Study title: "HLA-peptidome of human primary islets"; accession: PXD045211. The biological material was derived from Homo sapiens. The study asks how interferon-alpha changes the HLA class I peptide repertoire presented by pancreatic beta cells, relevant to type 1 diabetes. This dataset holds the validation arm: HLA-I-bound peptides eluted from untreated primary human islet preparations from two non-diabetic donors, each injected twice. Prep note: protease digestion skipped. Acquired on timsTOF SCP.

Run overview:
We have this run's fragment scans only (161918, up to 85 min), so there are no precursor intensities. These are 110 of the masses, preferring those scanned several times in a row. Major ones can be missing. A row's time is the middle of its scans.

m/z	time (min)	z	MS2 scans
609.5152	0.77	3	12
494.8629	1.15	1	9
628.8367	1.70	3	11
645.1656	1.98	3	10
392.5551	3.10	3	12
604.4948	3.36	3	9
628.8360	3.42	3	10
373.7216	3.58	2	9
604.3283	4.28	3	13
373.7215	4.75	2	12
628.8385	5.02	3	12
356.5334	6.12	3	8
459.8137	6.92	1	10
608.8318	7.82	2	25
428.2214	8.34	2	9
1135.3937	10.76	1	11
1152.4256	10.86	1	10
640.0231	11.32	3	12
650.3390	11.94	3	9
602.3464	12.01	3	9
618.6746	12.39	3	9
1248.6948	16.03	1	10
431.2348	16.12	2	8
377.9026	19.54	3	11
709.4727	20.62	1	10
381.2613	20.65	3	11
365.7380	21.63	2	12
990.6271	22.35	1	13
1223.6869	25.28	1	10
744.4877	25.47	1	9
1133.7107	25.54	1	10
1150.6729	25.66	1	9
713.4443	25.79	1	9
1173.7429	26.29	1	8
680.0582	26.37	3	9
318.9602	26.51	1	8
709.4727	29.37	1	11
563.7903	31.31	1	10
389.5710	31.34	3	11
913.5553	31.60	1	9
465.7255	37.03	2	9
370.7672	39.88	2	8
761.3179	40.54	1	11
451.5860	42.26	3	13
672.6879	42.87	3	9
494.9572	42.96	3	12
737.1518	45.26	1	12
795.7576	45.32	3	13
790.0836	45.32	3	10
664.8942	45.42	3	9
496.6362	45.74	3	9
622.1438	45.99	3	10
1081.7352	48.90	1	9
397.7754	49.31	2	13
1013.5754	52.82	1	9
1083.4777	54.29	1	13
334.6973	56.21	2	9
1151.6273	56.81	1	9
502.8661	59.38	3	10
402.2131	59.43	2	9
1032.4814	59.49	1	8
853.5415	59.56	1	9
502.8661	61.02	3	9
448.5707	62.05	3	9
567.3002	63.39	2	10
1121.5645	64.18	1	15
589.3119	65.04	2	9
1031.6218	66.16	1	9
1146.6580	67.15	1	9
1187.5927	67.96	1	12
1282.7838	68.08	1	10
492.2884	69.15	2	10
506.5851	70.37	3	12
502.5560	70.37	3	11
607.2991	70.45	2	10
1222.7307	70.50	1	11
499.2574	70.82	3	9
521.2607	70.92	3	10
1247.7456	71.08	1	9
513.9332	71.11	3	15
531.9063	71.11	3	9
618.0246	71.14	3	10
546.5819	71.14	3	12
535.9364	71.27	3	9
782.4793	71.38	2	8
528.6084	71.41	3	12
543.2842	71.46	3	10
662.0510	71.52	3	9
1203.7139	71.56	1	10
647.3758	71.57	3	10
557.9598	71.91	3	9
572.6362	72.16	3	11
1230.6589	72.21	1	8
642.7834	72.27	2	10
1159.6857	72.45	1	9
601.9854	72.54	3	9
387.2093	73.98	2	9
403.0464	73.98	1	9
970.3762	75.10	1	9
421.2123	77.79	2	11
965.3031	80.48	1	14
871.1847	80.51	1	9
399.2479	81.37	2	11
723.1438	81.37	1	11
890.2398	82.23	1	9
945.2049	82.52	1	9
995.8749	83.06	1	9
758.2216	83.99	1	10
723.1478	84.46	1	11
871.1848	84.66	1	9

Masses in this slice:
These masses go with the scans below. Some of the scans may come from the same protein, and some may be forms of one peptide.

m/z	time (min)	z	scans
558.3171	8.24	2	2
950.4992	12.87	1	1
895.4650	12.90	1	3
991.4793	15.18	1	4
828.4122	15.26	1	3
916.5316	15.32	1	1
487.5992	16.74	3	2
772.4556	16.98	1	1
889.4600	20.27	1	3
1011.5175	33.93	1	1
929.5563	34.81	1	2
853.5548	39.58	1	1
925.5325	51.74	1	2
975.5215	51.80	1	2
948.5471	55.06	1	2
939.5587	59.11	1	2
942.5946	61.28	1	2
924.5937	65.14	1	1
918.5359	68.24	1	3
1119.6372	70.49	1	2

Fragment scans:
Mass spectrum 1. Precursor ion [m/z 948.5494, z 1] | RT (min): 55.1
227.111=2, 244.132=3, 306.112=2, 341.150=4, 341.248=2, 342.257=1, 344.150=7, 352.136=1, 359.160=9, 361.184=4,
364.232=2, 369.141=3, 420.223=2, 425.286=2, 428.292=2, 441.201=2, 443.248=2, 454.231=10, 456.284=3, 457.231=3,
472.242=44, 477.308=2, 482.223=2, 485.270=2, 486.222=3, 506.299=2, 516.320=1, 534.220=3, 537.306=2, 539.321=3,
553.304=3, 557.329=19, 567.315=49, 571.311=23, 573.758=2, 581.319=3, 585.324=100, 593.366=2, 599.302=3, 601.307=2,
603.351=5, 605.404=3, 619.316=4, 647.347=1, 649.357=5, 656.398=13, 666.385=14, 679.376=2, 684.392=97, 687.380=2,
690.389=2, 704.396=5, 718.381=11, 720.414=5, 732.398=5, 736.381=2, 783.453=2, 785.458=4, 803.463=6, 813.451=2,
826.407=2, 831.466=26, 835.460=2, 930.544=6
Marked peaks: 364.232 y3, 477.308 y4, 605.404 y5, 835.460 y7, 344.150 b3, 472.242 b4, 585.324 b5, 684.392 b6, 831.466 b7, 454.231 b4-H2O, 567.315 b5-H2O, 666.385 b6-H2O, 813.451 b7-H2O, 557.329 a5, 656.398 a6, 803.463 a7, 930.544 p-H2O, 244.132 int(DK), 359.160 int(DDK), 456.284 int(DKLV)
Peptide candidates:
#1 LDDKLVFV (99%)

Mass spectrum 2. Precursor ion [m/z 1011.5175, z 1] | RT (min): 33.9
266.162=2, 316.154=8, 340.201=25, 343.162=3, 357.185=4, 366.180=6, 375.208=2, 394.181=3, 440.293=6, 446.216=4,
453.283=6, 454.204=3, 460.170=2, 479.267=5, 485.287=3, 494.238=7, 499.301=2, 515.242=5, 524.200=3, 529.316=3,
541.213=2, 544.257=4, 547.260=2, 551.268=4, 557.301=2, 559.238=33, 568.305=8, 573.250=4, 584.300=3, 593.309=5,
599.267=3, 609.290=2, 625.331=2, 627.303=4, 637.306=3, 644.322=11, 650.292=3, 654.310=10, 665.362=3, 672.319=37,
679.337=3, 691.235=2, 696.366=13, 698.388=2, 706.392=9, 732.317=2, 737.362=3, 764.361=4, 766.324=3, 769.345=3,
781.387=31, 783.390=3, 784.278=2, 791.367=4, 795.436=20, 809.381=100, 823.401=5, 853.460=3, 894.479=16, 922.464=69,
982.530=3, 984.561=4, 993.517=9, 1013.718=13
Marked peaks: 340.201 y3, 453.283 y4, 568.305 y5, 696.366 y6, 795.436 y7, 316.154 b3, 559.238 b5, 672.319 b6, 809.381 b7, 922.464 b8, 679.337 y6-NH3, 654.310 b6-H2O, 791.367 b7-H2O, 644.322 a6, 781.387 a7, 894.479 a8, 993.517 p-H2O, 343.162 int(VQD), 366.180 int(DLH), 479.267 int(DLHL), 494.238 int(QDLH)
Peptide candidates:
#1 SEVQDLHLA (99%)

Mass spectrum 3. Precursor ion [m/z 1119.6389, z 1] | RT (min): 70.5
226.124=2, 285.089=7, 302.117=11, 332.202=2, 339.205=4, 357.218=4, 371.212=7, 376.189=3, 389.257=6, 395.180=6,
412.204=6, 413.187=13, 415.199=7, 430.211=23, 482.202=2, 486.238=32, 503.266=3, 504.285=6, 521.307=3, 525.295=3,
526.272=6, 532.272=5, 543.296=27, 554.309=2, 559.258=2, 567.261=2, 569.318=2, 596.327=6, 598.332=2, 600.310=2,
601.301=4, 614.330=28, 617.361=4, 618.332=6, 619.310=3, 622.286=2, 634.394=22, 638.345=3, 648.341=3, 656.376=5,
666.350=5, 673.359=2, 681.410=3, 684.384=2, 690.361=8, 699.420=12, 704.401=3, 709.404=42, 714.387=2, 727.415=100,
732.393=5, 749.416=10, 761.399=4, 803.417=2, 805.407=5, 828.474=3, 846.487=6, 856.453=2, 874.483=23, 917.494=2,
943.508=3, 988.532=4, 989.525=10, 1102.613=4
Marked peaks: 634.394 y5, 749.416 y6, 371.212 b3, 486.238 b4, 614.330 b5, 727.415 b6, 874.483 b7, 988.532 b8, 617.361 y5-NH3, 732.393 y6-NH3, 917.494 y7-H2O, 596.327 b5-H2O, 709.404 b6-H2O, 699.420 a6, 846.487 a7, 1102.613 p-NH3, 302.117 int(WD), 357.218 int(DKL), 389.257 int(KLF), 415.199 int(LWD), 430.211 int(WDK), 504.285 int(DKLF), 543.296 int(LWDK)
Peptide candidates:
#1 ALWDKLFNL (99%)

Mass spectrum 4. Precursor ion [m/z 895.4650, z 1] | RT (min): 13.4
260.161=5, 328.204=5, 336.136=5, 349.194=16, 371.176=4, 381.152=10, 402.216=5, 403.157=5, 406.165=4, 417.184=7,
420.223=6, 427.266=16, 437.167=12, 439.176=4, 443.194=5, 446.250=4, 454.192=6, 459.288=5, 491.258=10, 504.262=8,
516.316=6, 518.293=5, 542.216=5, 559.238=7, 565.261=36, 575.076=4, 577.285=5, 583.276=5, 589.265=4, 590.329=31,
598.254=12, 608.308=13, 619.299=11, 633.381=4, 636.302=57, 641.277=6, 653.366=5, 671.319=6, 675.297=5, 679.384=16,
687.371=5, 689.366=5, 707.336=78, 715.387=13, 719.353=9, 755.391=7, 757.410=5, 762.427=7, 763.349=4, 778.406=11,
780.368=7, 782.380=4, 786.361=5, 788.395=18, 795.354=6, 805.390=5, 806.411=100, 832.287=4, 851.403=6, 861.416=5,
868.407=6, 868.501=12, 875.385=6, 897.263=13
Marked peaks: 260.161 y3, 459.288 y5, 516.316 y6, 679.384 y7, 437.167 b4, 565.261 b5, 636.302 b6, 707.336 b7, 806.411 b8, 788.395 b8-H2O, 608.308 a6, 778.406 a8, 328.204 int(GKAA), 420.223 int(YGKA)
Peptide candidates:
#1 SEYGKAAVA (95%)

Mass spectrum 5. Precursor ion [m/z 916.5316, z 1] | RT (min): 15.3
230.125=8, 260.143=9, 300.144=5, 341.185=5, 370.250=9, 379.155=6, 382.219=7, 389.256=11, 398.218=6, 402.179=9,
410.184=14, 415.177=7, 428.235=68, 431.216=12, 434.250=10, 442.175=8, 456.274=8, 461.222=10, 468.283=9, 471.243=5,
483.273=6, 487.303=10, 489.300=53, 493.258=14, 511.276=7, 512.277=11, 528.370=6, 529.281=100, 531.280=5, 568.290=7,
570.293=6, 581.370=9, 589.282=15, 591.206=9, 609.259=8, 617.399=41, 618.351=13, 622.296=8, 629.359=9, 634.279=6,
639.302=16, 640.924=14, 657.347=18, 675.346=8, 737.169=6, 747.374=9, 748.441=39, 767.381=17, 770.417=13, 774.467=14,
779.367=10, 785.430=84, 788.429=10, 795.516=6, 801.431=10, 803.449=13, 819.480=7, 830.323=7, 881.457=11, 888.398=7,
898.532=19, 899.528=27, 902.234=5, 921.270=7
Marked peaks: 489.300 y4, 617.399 y5, 748.441 y6, 819.480 y7, 300.144 b3, 428.235 b4, 529.281 b5, 657.347 b6, 785.430 b7, 370.250 y3-H2O, 511.276 b5-H2O, 898.532 p-H2O, 260.143 int(MK)
Peptide candidates:
#1 PAMKTQKL (95%)

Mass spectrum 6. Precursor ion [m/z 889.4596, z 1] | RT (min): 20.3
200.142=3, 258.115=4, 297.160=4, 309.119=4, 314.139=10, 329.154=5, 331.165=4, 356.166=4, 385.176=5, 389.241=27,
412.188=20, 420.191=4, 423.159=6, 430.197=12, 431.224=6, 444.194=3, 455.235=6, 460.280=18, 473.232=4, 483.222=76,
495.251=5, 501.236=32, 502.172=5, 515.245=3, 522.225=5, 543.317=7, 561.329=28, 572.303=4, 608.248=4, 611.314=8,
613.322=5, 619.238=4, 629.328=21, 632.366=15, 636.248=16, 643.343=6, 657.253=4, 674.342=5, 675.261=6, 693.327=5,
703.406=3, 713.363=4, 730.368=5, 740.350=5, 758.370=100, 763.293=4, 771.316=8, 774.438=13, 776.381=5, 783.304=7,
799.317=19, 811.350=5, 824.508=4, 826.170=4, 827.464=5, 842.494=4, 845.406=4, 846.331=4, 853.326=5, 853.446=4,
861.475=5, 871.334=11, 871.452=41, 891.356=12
Marked peaks: 389.241 y3, 460.280 y4, 561.329 y5, 632.366 y6, 703.406 y7, 774.438 y8, 258.115 b3, 329.154 b4, 430.197 b5, 501.236 b6, 629.328 b7, 758.370 b8, 543.317 y5-H2O, 412.188 b5-H2O, 483.222 b6-H2O, 611.314 b7-H2O, 740.350 b8-H2O, 473.232 a6, 871.452 p-H2O, 200.142 int(AK)
Peptide candidates:
#1 DAAATAKEI (99%)

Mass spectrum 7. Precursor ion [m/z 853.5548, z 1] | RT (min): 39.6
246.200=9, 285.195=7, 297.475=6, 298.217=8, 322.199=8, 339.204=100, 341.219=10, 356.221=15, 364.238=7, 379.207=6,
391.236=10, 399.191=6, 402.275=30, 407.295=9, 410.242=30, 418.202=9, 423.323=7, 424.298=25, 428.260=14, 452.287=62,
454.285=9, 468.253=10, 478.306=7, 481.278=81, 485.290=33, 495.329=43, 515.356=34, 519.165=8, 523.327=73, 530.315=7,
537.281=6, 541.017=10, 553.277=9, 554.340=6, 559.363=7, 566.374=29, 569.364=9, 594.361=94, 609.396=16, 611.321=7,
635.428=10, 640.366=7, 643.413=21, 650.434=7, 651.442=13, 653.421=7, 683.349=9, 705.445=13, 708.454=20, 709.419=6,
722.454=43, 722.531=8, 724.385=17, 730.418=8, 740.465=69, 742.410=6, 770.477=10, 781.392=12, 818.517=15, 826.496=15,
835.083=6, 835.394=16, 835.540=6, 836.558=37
Marked peaks: 402.275 y4, 515.356 y5, 643.413 y6, 740.465 y7, 339.204 b3, 452.287 b4, 523.327 b5, 594.361 b6, 722.454 b7, 424.298 a4, 495.329 a5, 566.374 a6, 835.540 p-H2O, 410.242 int(PQIA), 481.278 int(PQIAA)
Peptide candidates:
#1 LPQIAAKI (99%)

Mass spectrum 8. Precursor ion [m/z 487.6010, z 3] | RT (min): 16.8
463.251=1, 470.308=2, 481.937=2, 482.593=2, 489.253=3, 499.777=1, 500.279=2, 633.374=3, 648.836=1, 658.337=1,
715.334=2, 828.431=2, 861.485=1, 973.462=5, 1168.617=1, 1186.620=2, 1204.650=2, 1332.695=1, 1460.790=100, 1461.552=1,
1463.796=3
Marked peaks: 463.251 y4, 715.334 y6, 828.431 y7, 470.308 b4, 633.374 b5, 861.485 b7, 499.777 b8++, 1186.620 b10, 973.462 y8-H2O, 1168.617 b10-H2O, 648.836 b11-H2O++, 1460.790 p
Peptide candidates:
#1 RVITYLDHSTQK (99%)

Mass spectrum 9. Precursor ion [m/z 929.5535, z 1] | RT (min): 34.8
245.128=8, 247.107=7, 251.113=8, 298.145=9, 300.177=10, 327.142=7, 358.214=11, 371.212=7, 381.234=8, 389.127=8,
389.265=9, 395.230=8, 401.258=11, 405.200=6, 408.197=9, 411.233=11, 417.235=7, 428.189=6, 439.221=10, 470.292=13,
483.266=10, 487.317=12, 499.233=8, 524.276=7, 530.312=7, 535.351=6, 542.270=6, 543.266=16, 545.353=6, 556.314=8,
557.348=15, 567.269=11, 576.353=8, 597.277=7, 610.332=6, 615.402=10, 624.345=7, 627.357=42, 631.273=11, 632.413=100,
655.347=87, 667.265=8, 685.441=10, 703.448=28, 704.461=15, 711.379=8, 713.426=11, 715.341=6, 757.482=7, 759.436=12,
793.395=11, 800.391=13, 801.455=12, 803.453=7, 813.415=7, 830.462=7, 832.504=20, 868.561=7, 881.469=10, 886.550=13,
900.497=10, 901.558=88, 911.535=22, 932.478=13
Marked peaks: 535.351 y4, 632.413 y5, 703.448 y6, 832.504 y7, 298.145 b3, 542.270 b5, 655.347 b6, 615.402 y5-NH3, 627.357 a6, 911.535 p-H2O, 358.214 int(PFL), 704.461 y6 isotope
Peptide candidates:
#1 PEAPFLKK (99%)

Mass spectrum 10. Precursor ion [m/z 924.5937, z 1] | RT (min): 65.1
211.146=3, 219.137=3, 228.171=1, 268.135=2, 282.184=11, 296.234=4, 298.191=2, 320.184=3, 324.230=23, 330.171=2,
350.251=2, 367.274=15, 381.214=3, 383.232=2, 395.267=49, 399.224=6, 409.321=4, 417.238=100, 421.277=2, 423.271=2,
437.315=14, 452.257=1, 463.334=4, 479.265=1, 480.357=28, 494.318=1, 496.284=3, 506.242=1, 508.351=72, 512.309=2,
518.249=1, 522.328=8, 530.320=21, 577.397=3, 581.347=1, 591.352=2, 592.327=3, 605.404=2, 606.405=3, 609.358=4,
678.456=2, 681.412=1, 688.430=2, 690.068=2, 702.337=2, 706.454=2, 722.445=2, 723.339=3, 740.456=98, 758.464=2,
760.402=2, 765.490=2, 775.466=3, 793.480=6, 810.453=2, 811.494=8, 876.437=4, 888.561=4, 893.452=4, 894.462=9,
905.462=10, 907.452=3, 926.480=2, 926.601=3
Marked peaks: 219.137 y2, 320.184 y3, 417.238 y4, 530.320 y5, 740.456 y7, 811.494 y8, 282.184 b3, 395.267 b4, 508.351 b5, 605.404 b6, 706.454 b7, 793.480 b8, 399.224 y4-H2O, 512.309 y5-H2O, 722.445 y7-H2O, 775.466 b8-H2O, 367.274 a4, 480.357 a5, 678.456 a7, 765.490 a8, 211.146 int(PL), 324.230 int(PLL), 421.277 int(PLLP), 522.328 int(PLLPT), 609.358 int(PLLPTS)
Peptide candidates:
#1 IAPLLPTSL (99%)

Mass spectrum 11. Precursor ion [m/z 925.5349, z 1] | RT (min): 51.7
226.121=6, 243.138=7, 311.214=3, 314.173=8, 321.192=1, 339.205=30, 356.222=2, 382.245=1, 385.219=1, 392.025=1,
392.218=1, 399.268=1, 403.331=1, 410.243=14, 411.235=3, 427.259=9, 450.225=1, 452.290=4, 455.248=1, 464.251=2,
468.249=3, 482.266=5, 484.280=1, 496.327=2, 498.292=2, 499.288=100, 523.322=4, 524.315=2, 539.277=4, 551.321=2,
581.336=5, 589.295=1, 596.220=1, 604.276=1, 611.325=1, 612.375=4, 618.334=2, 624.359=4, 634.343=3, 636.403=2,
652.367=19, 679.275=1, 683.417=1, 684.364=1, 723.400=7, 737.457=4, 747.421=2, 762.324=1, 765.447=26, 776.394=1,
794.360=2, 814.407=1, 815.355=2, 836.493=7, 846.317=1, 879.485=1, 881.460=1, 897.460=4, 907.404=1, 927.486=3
Marked peaks: 499.288 y5, 612.375 y6, 683.417 y7, 243.138 b2, 314.173 b3, 427.259 b4, 524.315 b5, 652.367 b6, 765.447 b7, 836.493 b8, 385.219 y4-NH3, 482.266 y5-NH3, 634.343 b6-H2O, 747.421 b7-H2O, 399.268 a4, 737.457 a7, 226.121 int(PQ), 339.205 int(LPQ), 410.243 int(ALPQ), 452.290 int(LPQI)
Peptide candidates:
#1 LEALPQIAA (99%)

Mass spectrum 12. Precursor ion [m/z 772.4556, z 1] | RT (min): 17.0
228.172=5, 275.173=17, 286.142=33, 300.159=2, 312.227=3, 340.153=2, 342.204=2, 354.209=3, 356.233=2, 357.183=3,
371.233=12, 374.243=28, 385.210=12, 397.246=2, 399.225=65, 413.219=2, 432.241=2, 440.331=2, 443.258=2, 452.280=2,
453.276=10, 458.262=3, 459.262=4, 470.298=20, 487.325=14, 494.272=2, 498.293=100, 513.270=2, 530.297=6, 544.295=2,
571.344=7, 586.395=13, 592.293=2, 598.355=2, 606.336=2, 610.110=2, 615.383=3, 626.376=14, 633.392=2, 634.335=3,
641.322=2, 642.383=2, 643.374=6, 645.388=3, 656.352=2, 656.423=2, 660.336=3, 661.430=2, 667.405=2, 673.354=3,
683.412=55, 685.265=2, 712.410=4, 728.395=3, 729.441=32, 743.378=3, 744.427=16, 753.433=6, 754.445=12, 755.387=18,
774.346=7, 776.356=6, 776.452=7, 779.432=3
Marked peaks: 275.173 y3, 374.243 y4, 487.325 y5, 586.395 y6, 286.142 b3, 399.225 b4, 498.293 b5, 683.412 b7, 356.233 y4-H2O, 470.298 y5-NH3, 371.233 a4, 754.445 p-H2O, 228.172 int(VK), 312.227 int(VIV), 342.204 int(EVI), 440.331 int(VIVK)
Peptide candidates:
#1 GEVIVKGA (90%)

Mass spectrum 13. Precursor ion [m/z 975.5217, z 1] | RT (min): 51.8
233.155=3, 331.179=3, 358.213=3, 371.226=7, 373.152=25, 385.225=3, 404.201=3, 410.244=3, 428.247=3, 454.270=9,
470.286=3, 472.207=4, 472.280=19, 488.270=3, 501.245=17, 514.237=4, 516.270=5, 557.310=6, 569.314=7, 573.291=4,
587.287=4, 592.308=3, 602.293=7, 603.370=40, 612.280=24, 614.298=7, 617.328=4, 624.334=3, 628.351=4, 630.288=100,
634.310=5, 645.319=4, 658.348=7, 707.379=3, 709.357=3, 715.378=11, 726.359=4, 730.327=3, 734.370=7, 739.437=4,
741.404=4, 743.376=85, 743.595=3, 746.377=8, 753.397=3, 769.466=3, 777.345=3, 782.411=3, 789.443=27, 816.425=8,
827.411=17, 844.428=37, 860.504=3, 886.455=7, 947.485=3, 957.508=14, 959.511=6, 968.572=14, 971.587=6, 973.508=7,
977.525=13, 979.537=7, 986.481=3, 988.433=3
Marked peaks: 233.155 y2, 603.370 y5, 789.443 y6, 860.504 y7, 373.152 b3, 501.245 b4, 630.288 b5, 743.376 b6, 844.428 b7, 612.280 b5-H2O, 726.359 b6-NH3, 827.411 b7-NH3, 602.293 a5, 715.378 a6, 816.425 a7, 957.508 p-H2O, 371.226 int(KEL), 472.280 int(KELT), 557.310 int(WKEL)
Peptide candidates:
#1 DAWKELTI (99%)

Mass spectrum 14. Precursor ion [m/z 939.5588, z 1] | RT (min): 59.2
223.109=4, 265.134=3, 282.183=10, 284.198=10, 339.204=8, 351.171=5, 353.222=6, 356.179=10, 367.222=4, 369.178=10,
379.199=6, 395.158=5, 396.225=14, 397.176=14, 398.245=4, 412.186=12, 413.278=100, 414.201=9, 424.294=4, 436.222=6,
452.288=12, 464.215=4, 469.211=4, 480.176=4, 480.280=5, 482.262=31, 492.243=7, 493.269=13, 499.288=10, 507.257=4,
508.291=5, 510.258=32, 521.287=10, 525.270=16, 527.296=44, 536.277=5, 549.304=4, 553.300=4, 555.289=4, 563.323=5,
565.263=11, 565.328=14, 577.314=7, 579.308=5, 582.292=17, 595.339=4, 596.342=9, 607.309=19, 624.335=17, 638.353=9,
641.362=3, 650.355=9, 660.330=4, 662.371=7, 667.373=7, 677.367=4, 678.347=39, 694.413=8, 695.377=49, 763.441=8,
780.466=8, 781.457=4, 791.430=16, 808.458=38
Marked peaks: 413.278 y4, 284.198 b3, 624.335 b6, 695.377 b7, 808.458 b8, 638.353 y6-H2O, 510.258 b5-NH3, 607.309 b6-NH3, 677.367 b7-H2O, 678.347 b7-NH3, 791.430 b8-NH3, 596.342 a6, 667.373 a7, 780.466 a8, 282.183 int(PAL), 396.225 int(NPAL), 412.186 int(ENPA), 781.457 a8 isotope
Peptide candidates:
#1 GLIENPALL (99%)

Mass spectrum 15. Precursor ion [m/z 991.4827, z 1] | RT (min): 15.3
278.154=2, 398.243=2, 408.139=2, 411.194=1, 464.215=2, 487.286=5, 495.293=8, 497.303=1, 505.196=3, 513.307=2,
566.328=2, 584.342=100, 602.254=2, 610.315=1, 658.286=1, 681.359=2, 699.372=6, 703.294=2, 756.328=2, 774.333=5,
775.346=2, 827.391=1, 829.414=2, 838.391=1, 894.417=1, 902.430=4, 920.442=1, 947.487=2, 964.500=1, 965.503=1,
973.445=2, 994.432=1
Marked peaks: 487.286 y5, 584.342 y6, 699.372 y7, 408.139 b3, 505.196 b4, 602.254 b5, 703.294 b6, 774.333 b7, 902.430 b8, 566.328 y6-H2O, 681.359 y7-H2O, 756.328 b7-H2O, 398.243 int(PTAK), 411.194 int(DPPT), 495.293 int(PPTAK), 775.346 b7 isotope
Peptide candidates:
#1 YEDPPTAKA (99%)

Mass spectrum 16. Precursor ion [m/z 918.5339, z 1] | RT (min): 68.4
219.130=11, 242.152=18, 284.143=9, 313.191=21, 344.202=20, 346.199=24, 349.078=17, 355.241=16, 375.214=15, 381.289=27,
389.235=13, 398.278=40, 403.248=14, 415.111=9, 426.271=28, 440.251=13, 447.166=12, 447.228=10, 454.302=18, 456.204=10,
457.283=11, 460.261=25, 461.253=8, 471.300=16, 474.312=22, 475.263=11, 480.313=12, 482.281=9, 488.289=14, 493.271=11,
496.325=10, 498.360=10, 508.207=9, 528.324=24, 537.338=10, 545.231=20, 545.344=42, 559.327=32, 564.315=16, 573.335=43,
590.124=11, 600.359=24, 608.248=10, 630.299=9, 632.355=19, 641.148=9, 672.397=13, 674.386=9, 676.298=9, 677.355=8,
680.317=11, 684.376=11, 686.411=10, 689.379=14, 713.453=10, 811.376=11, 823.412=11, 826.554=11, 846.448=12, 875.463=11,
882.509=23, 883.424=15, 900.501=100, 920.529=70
Marked peaks: 346.199 y3, 493.271 y4, 564.315 y5, 242.152 b3, 355.241 b4, 426.271 b5, 573.335 b6, 672.397 b7, 475.263 y4-H2O, 398.278 a5, 545.344 a6, 900.501 p-H2O, 447.228 int(AFVE)
Peptide candidates:
#1 ALGIAFVEV (85%)
#2 AVLAAFVEV (5%)
Another sequence also explains some of the peaks.

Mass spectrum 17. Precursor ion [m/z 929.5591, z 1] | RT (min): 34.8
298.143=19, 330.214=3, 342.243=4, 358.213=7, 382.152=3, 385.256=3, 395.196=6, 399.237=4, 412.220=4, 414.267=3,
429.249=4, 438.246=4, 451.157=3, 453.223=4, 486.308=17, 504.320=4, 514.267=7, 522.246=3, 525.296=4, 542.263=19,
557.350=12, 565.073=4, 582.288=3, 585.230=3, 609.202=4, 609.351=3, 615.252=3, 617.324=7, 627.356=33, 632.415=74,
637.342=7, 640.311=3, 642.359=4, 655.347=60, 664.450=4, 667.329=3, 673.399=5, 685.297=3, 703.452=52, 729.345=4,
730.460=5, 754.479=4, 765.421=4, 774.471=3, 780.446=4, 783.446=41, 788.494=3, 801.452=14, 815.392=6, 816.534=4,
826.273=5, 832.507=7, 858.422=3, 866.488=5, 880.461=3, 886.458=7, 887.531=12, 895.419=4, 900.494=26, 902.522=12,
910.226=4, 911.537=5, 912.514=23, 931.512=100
Same precursor as scan 9 and at about the same time. Shared peaks include scan 9's b3, b5, b6, y5, y6 and y7.
Marked peaks: 632.415 y5, 703.452 y6, 832.507 y7, 298.143 b3, 395.196 b4, 542.263 b5, 655.347 b6, 783.446 b7, 637.342 b6-H2O, 765.421 b7-H2O, 514.267 a5, 627.356 a6, 911.537 p-H2O, 912.514 p-NH3, 358.213 int(PFL), 429.249 int(APFL), 486.308 int(PFLK)
Peptide candidates:
#1 PEAPFLKK (99%)

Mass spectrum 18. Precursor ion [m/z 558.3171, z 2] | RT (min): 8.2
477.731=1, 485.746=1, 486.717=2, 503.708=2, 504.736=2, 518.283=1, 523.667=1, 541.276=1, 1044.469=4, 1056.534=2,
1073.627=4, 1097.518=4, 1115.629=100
Marked peaks: nothing assigned
Peptide candidates: unassigned

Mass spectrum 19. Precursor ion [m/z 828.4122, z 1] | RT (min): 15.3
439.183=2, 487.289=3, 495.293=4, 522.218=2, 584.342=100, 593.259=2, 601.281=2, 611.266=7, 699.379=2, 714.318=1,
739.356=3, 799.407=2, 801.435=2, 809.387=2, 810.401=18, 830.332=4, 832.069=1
Against scan 15, this peptide measures about 163.07 Da lighter. Recurring here: that scan's y5, y6 and y7. Moved by the same mass: that scan's b5 to 439.183 (b4 here), b7 to 611.266 (b6 here), b8 to 739.356 (b7 here).
Marked peaks: 487.289 y5, 584.342 y6, 699.379 y7, 439.183 b4, 611.266 b6, 739.356 b7, 522.218 b5-H2O, 593.259 b6-H2O, 810.401 p-H2O, 495.293 int(PPTAK)
Peptide candidates:
#1 EDPPTAKA (99%)

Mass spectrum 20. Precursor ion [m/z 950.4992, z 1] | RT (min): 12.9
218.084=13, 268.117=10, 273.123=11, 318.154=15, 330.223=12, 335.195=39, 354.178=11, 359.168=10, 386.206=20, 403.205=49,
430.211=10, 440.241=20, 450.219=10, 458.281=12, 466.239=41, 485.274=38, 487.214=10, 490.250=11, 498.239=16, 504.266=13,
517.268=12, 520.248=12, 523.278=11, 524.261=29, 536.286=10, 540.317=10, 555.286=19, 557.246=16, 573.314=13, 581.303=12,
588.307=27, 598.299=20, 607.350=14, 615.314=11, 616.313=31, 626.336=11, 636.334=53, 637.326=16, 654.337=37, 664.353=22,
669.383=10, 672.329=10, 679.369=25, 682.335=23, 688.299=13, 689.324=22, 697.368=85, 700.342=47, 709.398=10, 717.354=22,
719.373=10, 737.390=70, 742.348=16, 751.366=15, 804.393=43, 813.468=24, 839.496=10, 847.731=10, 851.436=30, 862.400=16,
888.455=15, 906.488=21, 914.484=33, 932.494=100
Marked peaks: 335.195 y3, 466.239 y4, 636.334 y6, 737.390 y7, 851.436 y8, 485.274 b5, 616.313 b6, 717.354 b7, 804.393 b8, 719.373 y7-H2O, 354.178 b4-H2O, 598.299 b6-H2O, 700.342 b7-NH3, 932.494 p-H2O, 273.123 int(NTG), 386.206 int(NTGL), 403.205 int(TGLM)
Peptide candidates:
#1 VNTGLMTSK (99%)

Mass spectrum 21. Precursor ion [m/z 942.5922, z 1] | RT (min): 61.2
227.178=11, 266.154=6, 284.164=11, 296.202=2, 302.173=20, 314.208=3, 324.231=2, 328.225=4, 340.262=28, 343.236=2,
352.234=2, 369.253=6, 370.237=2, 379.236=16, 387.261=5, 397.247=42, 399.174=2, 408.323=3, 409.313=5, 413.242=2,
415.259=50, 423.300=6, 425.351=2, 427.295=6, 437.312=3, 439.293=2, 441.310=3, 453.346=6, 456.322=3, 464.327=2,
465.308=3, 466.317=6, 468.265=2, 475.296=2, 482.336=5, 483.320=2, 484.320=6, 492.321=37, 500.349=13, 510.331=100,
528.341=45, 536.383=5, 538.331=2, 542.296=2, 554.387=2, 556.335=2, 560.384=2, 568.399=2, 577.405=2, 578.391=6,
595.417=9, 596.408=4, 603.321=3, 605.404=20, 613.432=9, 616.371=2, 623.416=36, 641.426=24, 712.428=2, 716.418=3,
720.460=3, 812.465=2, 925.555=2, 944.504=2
Marked peaks: 302.173 y3, 415.259 y4, 716.418 y7, 227.178 b2, 340.262 b3, 427.295 b4, 528.341 b5, 641.426 b6, 284.164 y3-H2O, 397.247 y4-H2O, 510.331 b5-H2O, 623.416 b6-H2O, 720.460 b7-H2O, 500.349 a5, 613.432 a6, 925.555 p-NH3, 296.202 int(LIS-H2O), 314.208 int(LIS)
Peptide candidates:
#1 ILISTLPSV (99%)

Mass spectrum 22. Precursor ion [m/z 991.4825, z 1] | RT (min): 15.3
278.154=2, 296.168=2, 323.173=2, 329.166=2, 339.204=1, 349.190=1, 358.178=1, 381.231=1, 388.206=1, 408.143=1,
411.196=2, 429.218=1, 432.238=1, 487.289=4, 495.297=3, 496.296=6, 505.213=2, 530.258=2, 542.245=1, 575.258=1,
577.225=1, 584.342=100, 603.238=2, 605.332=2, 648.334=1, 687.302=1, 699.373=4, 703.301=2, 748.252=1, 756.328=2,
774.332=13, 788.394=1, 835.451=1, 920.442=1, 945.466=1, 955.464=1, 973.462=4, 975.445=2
Same precursor as scan 15 and at about the same time. Shared peaks include scan 15's b3, b6, b7, y5, y6 and y7.
Marked peaks: 487.289 y5, 584.342 y6, 699.373 y7, 408.143 b3, 703.301 b6, 774.332 b7, 756.328 b7-H2O, 973.462 p-H2O, 278.154 int(PPT-H2O), 296.168 int(PPT), 411.196 int(DPPT), 495.297 int(PPTAK)
Peptide candidates:
#1 YEDPPTAKA (99%)

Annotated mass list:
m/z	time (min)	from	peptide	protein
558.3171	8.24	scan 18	no label	-
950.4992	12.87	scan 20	VNTGLMTSK	CLIP4
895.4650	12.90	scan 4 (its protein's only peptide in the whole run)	SEYGKAAVA	NAPG (rests on one peptide)
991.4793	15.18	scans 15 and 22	YEDPPTAKA	EWSR1
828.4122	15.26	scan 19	EDPPTAKA	EWSR1
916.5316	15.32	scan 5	PAMKTQKL	PRR14L
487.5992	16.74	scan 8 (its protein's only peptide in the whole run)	RVITYLDHSTQK	CUL4A (rests on one peptide)
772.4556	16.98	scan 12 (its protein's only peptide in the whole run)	GEVIVKGA	ZNF281 (rests on one peptide)
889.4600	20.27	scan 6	DAAATAKEI	CLIP4
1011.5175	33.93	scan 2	SEVQDLHLA	MBOAT7
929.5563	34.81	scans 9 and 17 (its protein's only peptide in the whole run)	PEAPFLKK	CXCL5 (or a close relative) (rests on one peptide)
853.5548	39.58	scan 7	LPQIAAKI	FLOT2
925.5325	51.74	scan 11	LEALPQIAA	FLOT2
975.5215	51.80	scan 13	DAWKELTI	WDR6
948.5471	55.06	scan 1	LDDKLVFV	ANO6
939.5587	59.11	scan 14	GLIENPALL	NDUFB4
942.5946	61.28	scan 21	ILISTLPSV	SYNE2
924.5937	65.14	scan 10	IAPLLPTSL	UFL1
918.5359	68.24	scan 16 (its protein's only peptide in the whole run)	ALGIAFVEV	CD63 (rests on one peptide)
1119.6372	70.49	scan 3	ALWDKLFNL	SYNE2

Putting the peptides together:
- Scans 3 and 21: 2 peptides of Nesprin-2 (SYNE2, Q8WXH0). These scans cover residues 1646-1654 and 4856-4864 of its 6885 residues.
- Scans 6 and 20: 2 peptides of CAP-Gly domain-containing linker protein 4 (CLIP4, Q8N3C7). These scans cover residues 239-247 and 386-394 of its 705 residues.
- Scans 7 and 11: 2 peptides of Flotillin-2 (FLOT2, Q14254). These scans cover residues 361-371 of its 428 residues.
- Scans 15, 19 and 22: 2 peptides of RNA-binding protein EWS (EWSR1, Q01844). These scans cover residues 417-425 of its 656 residues.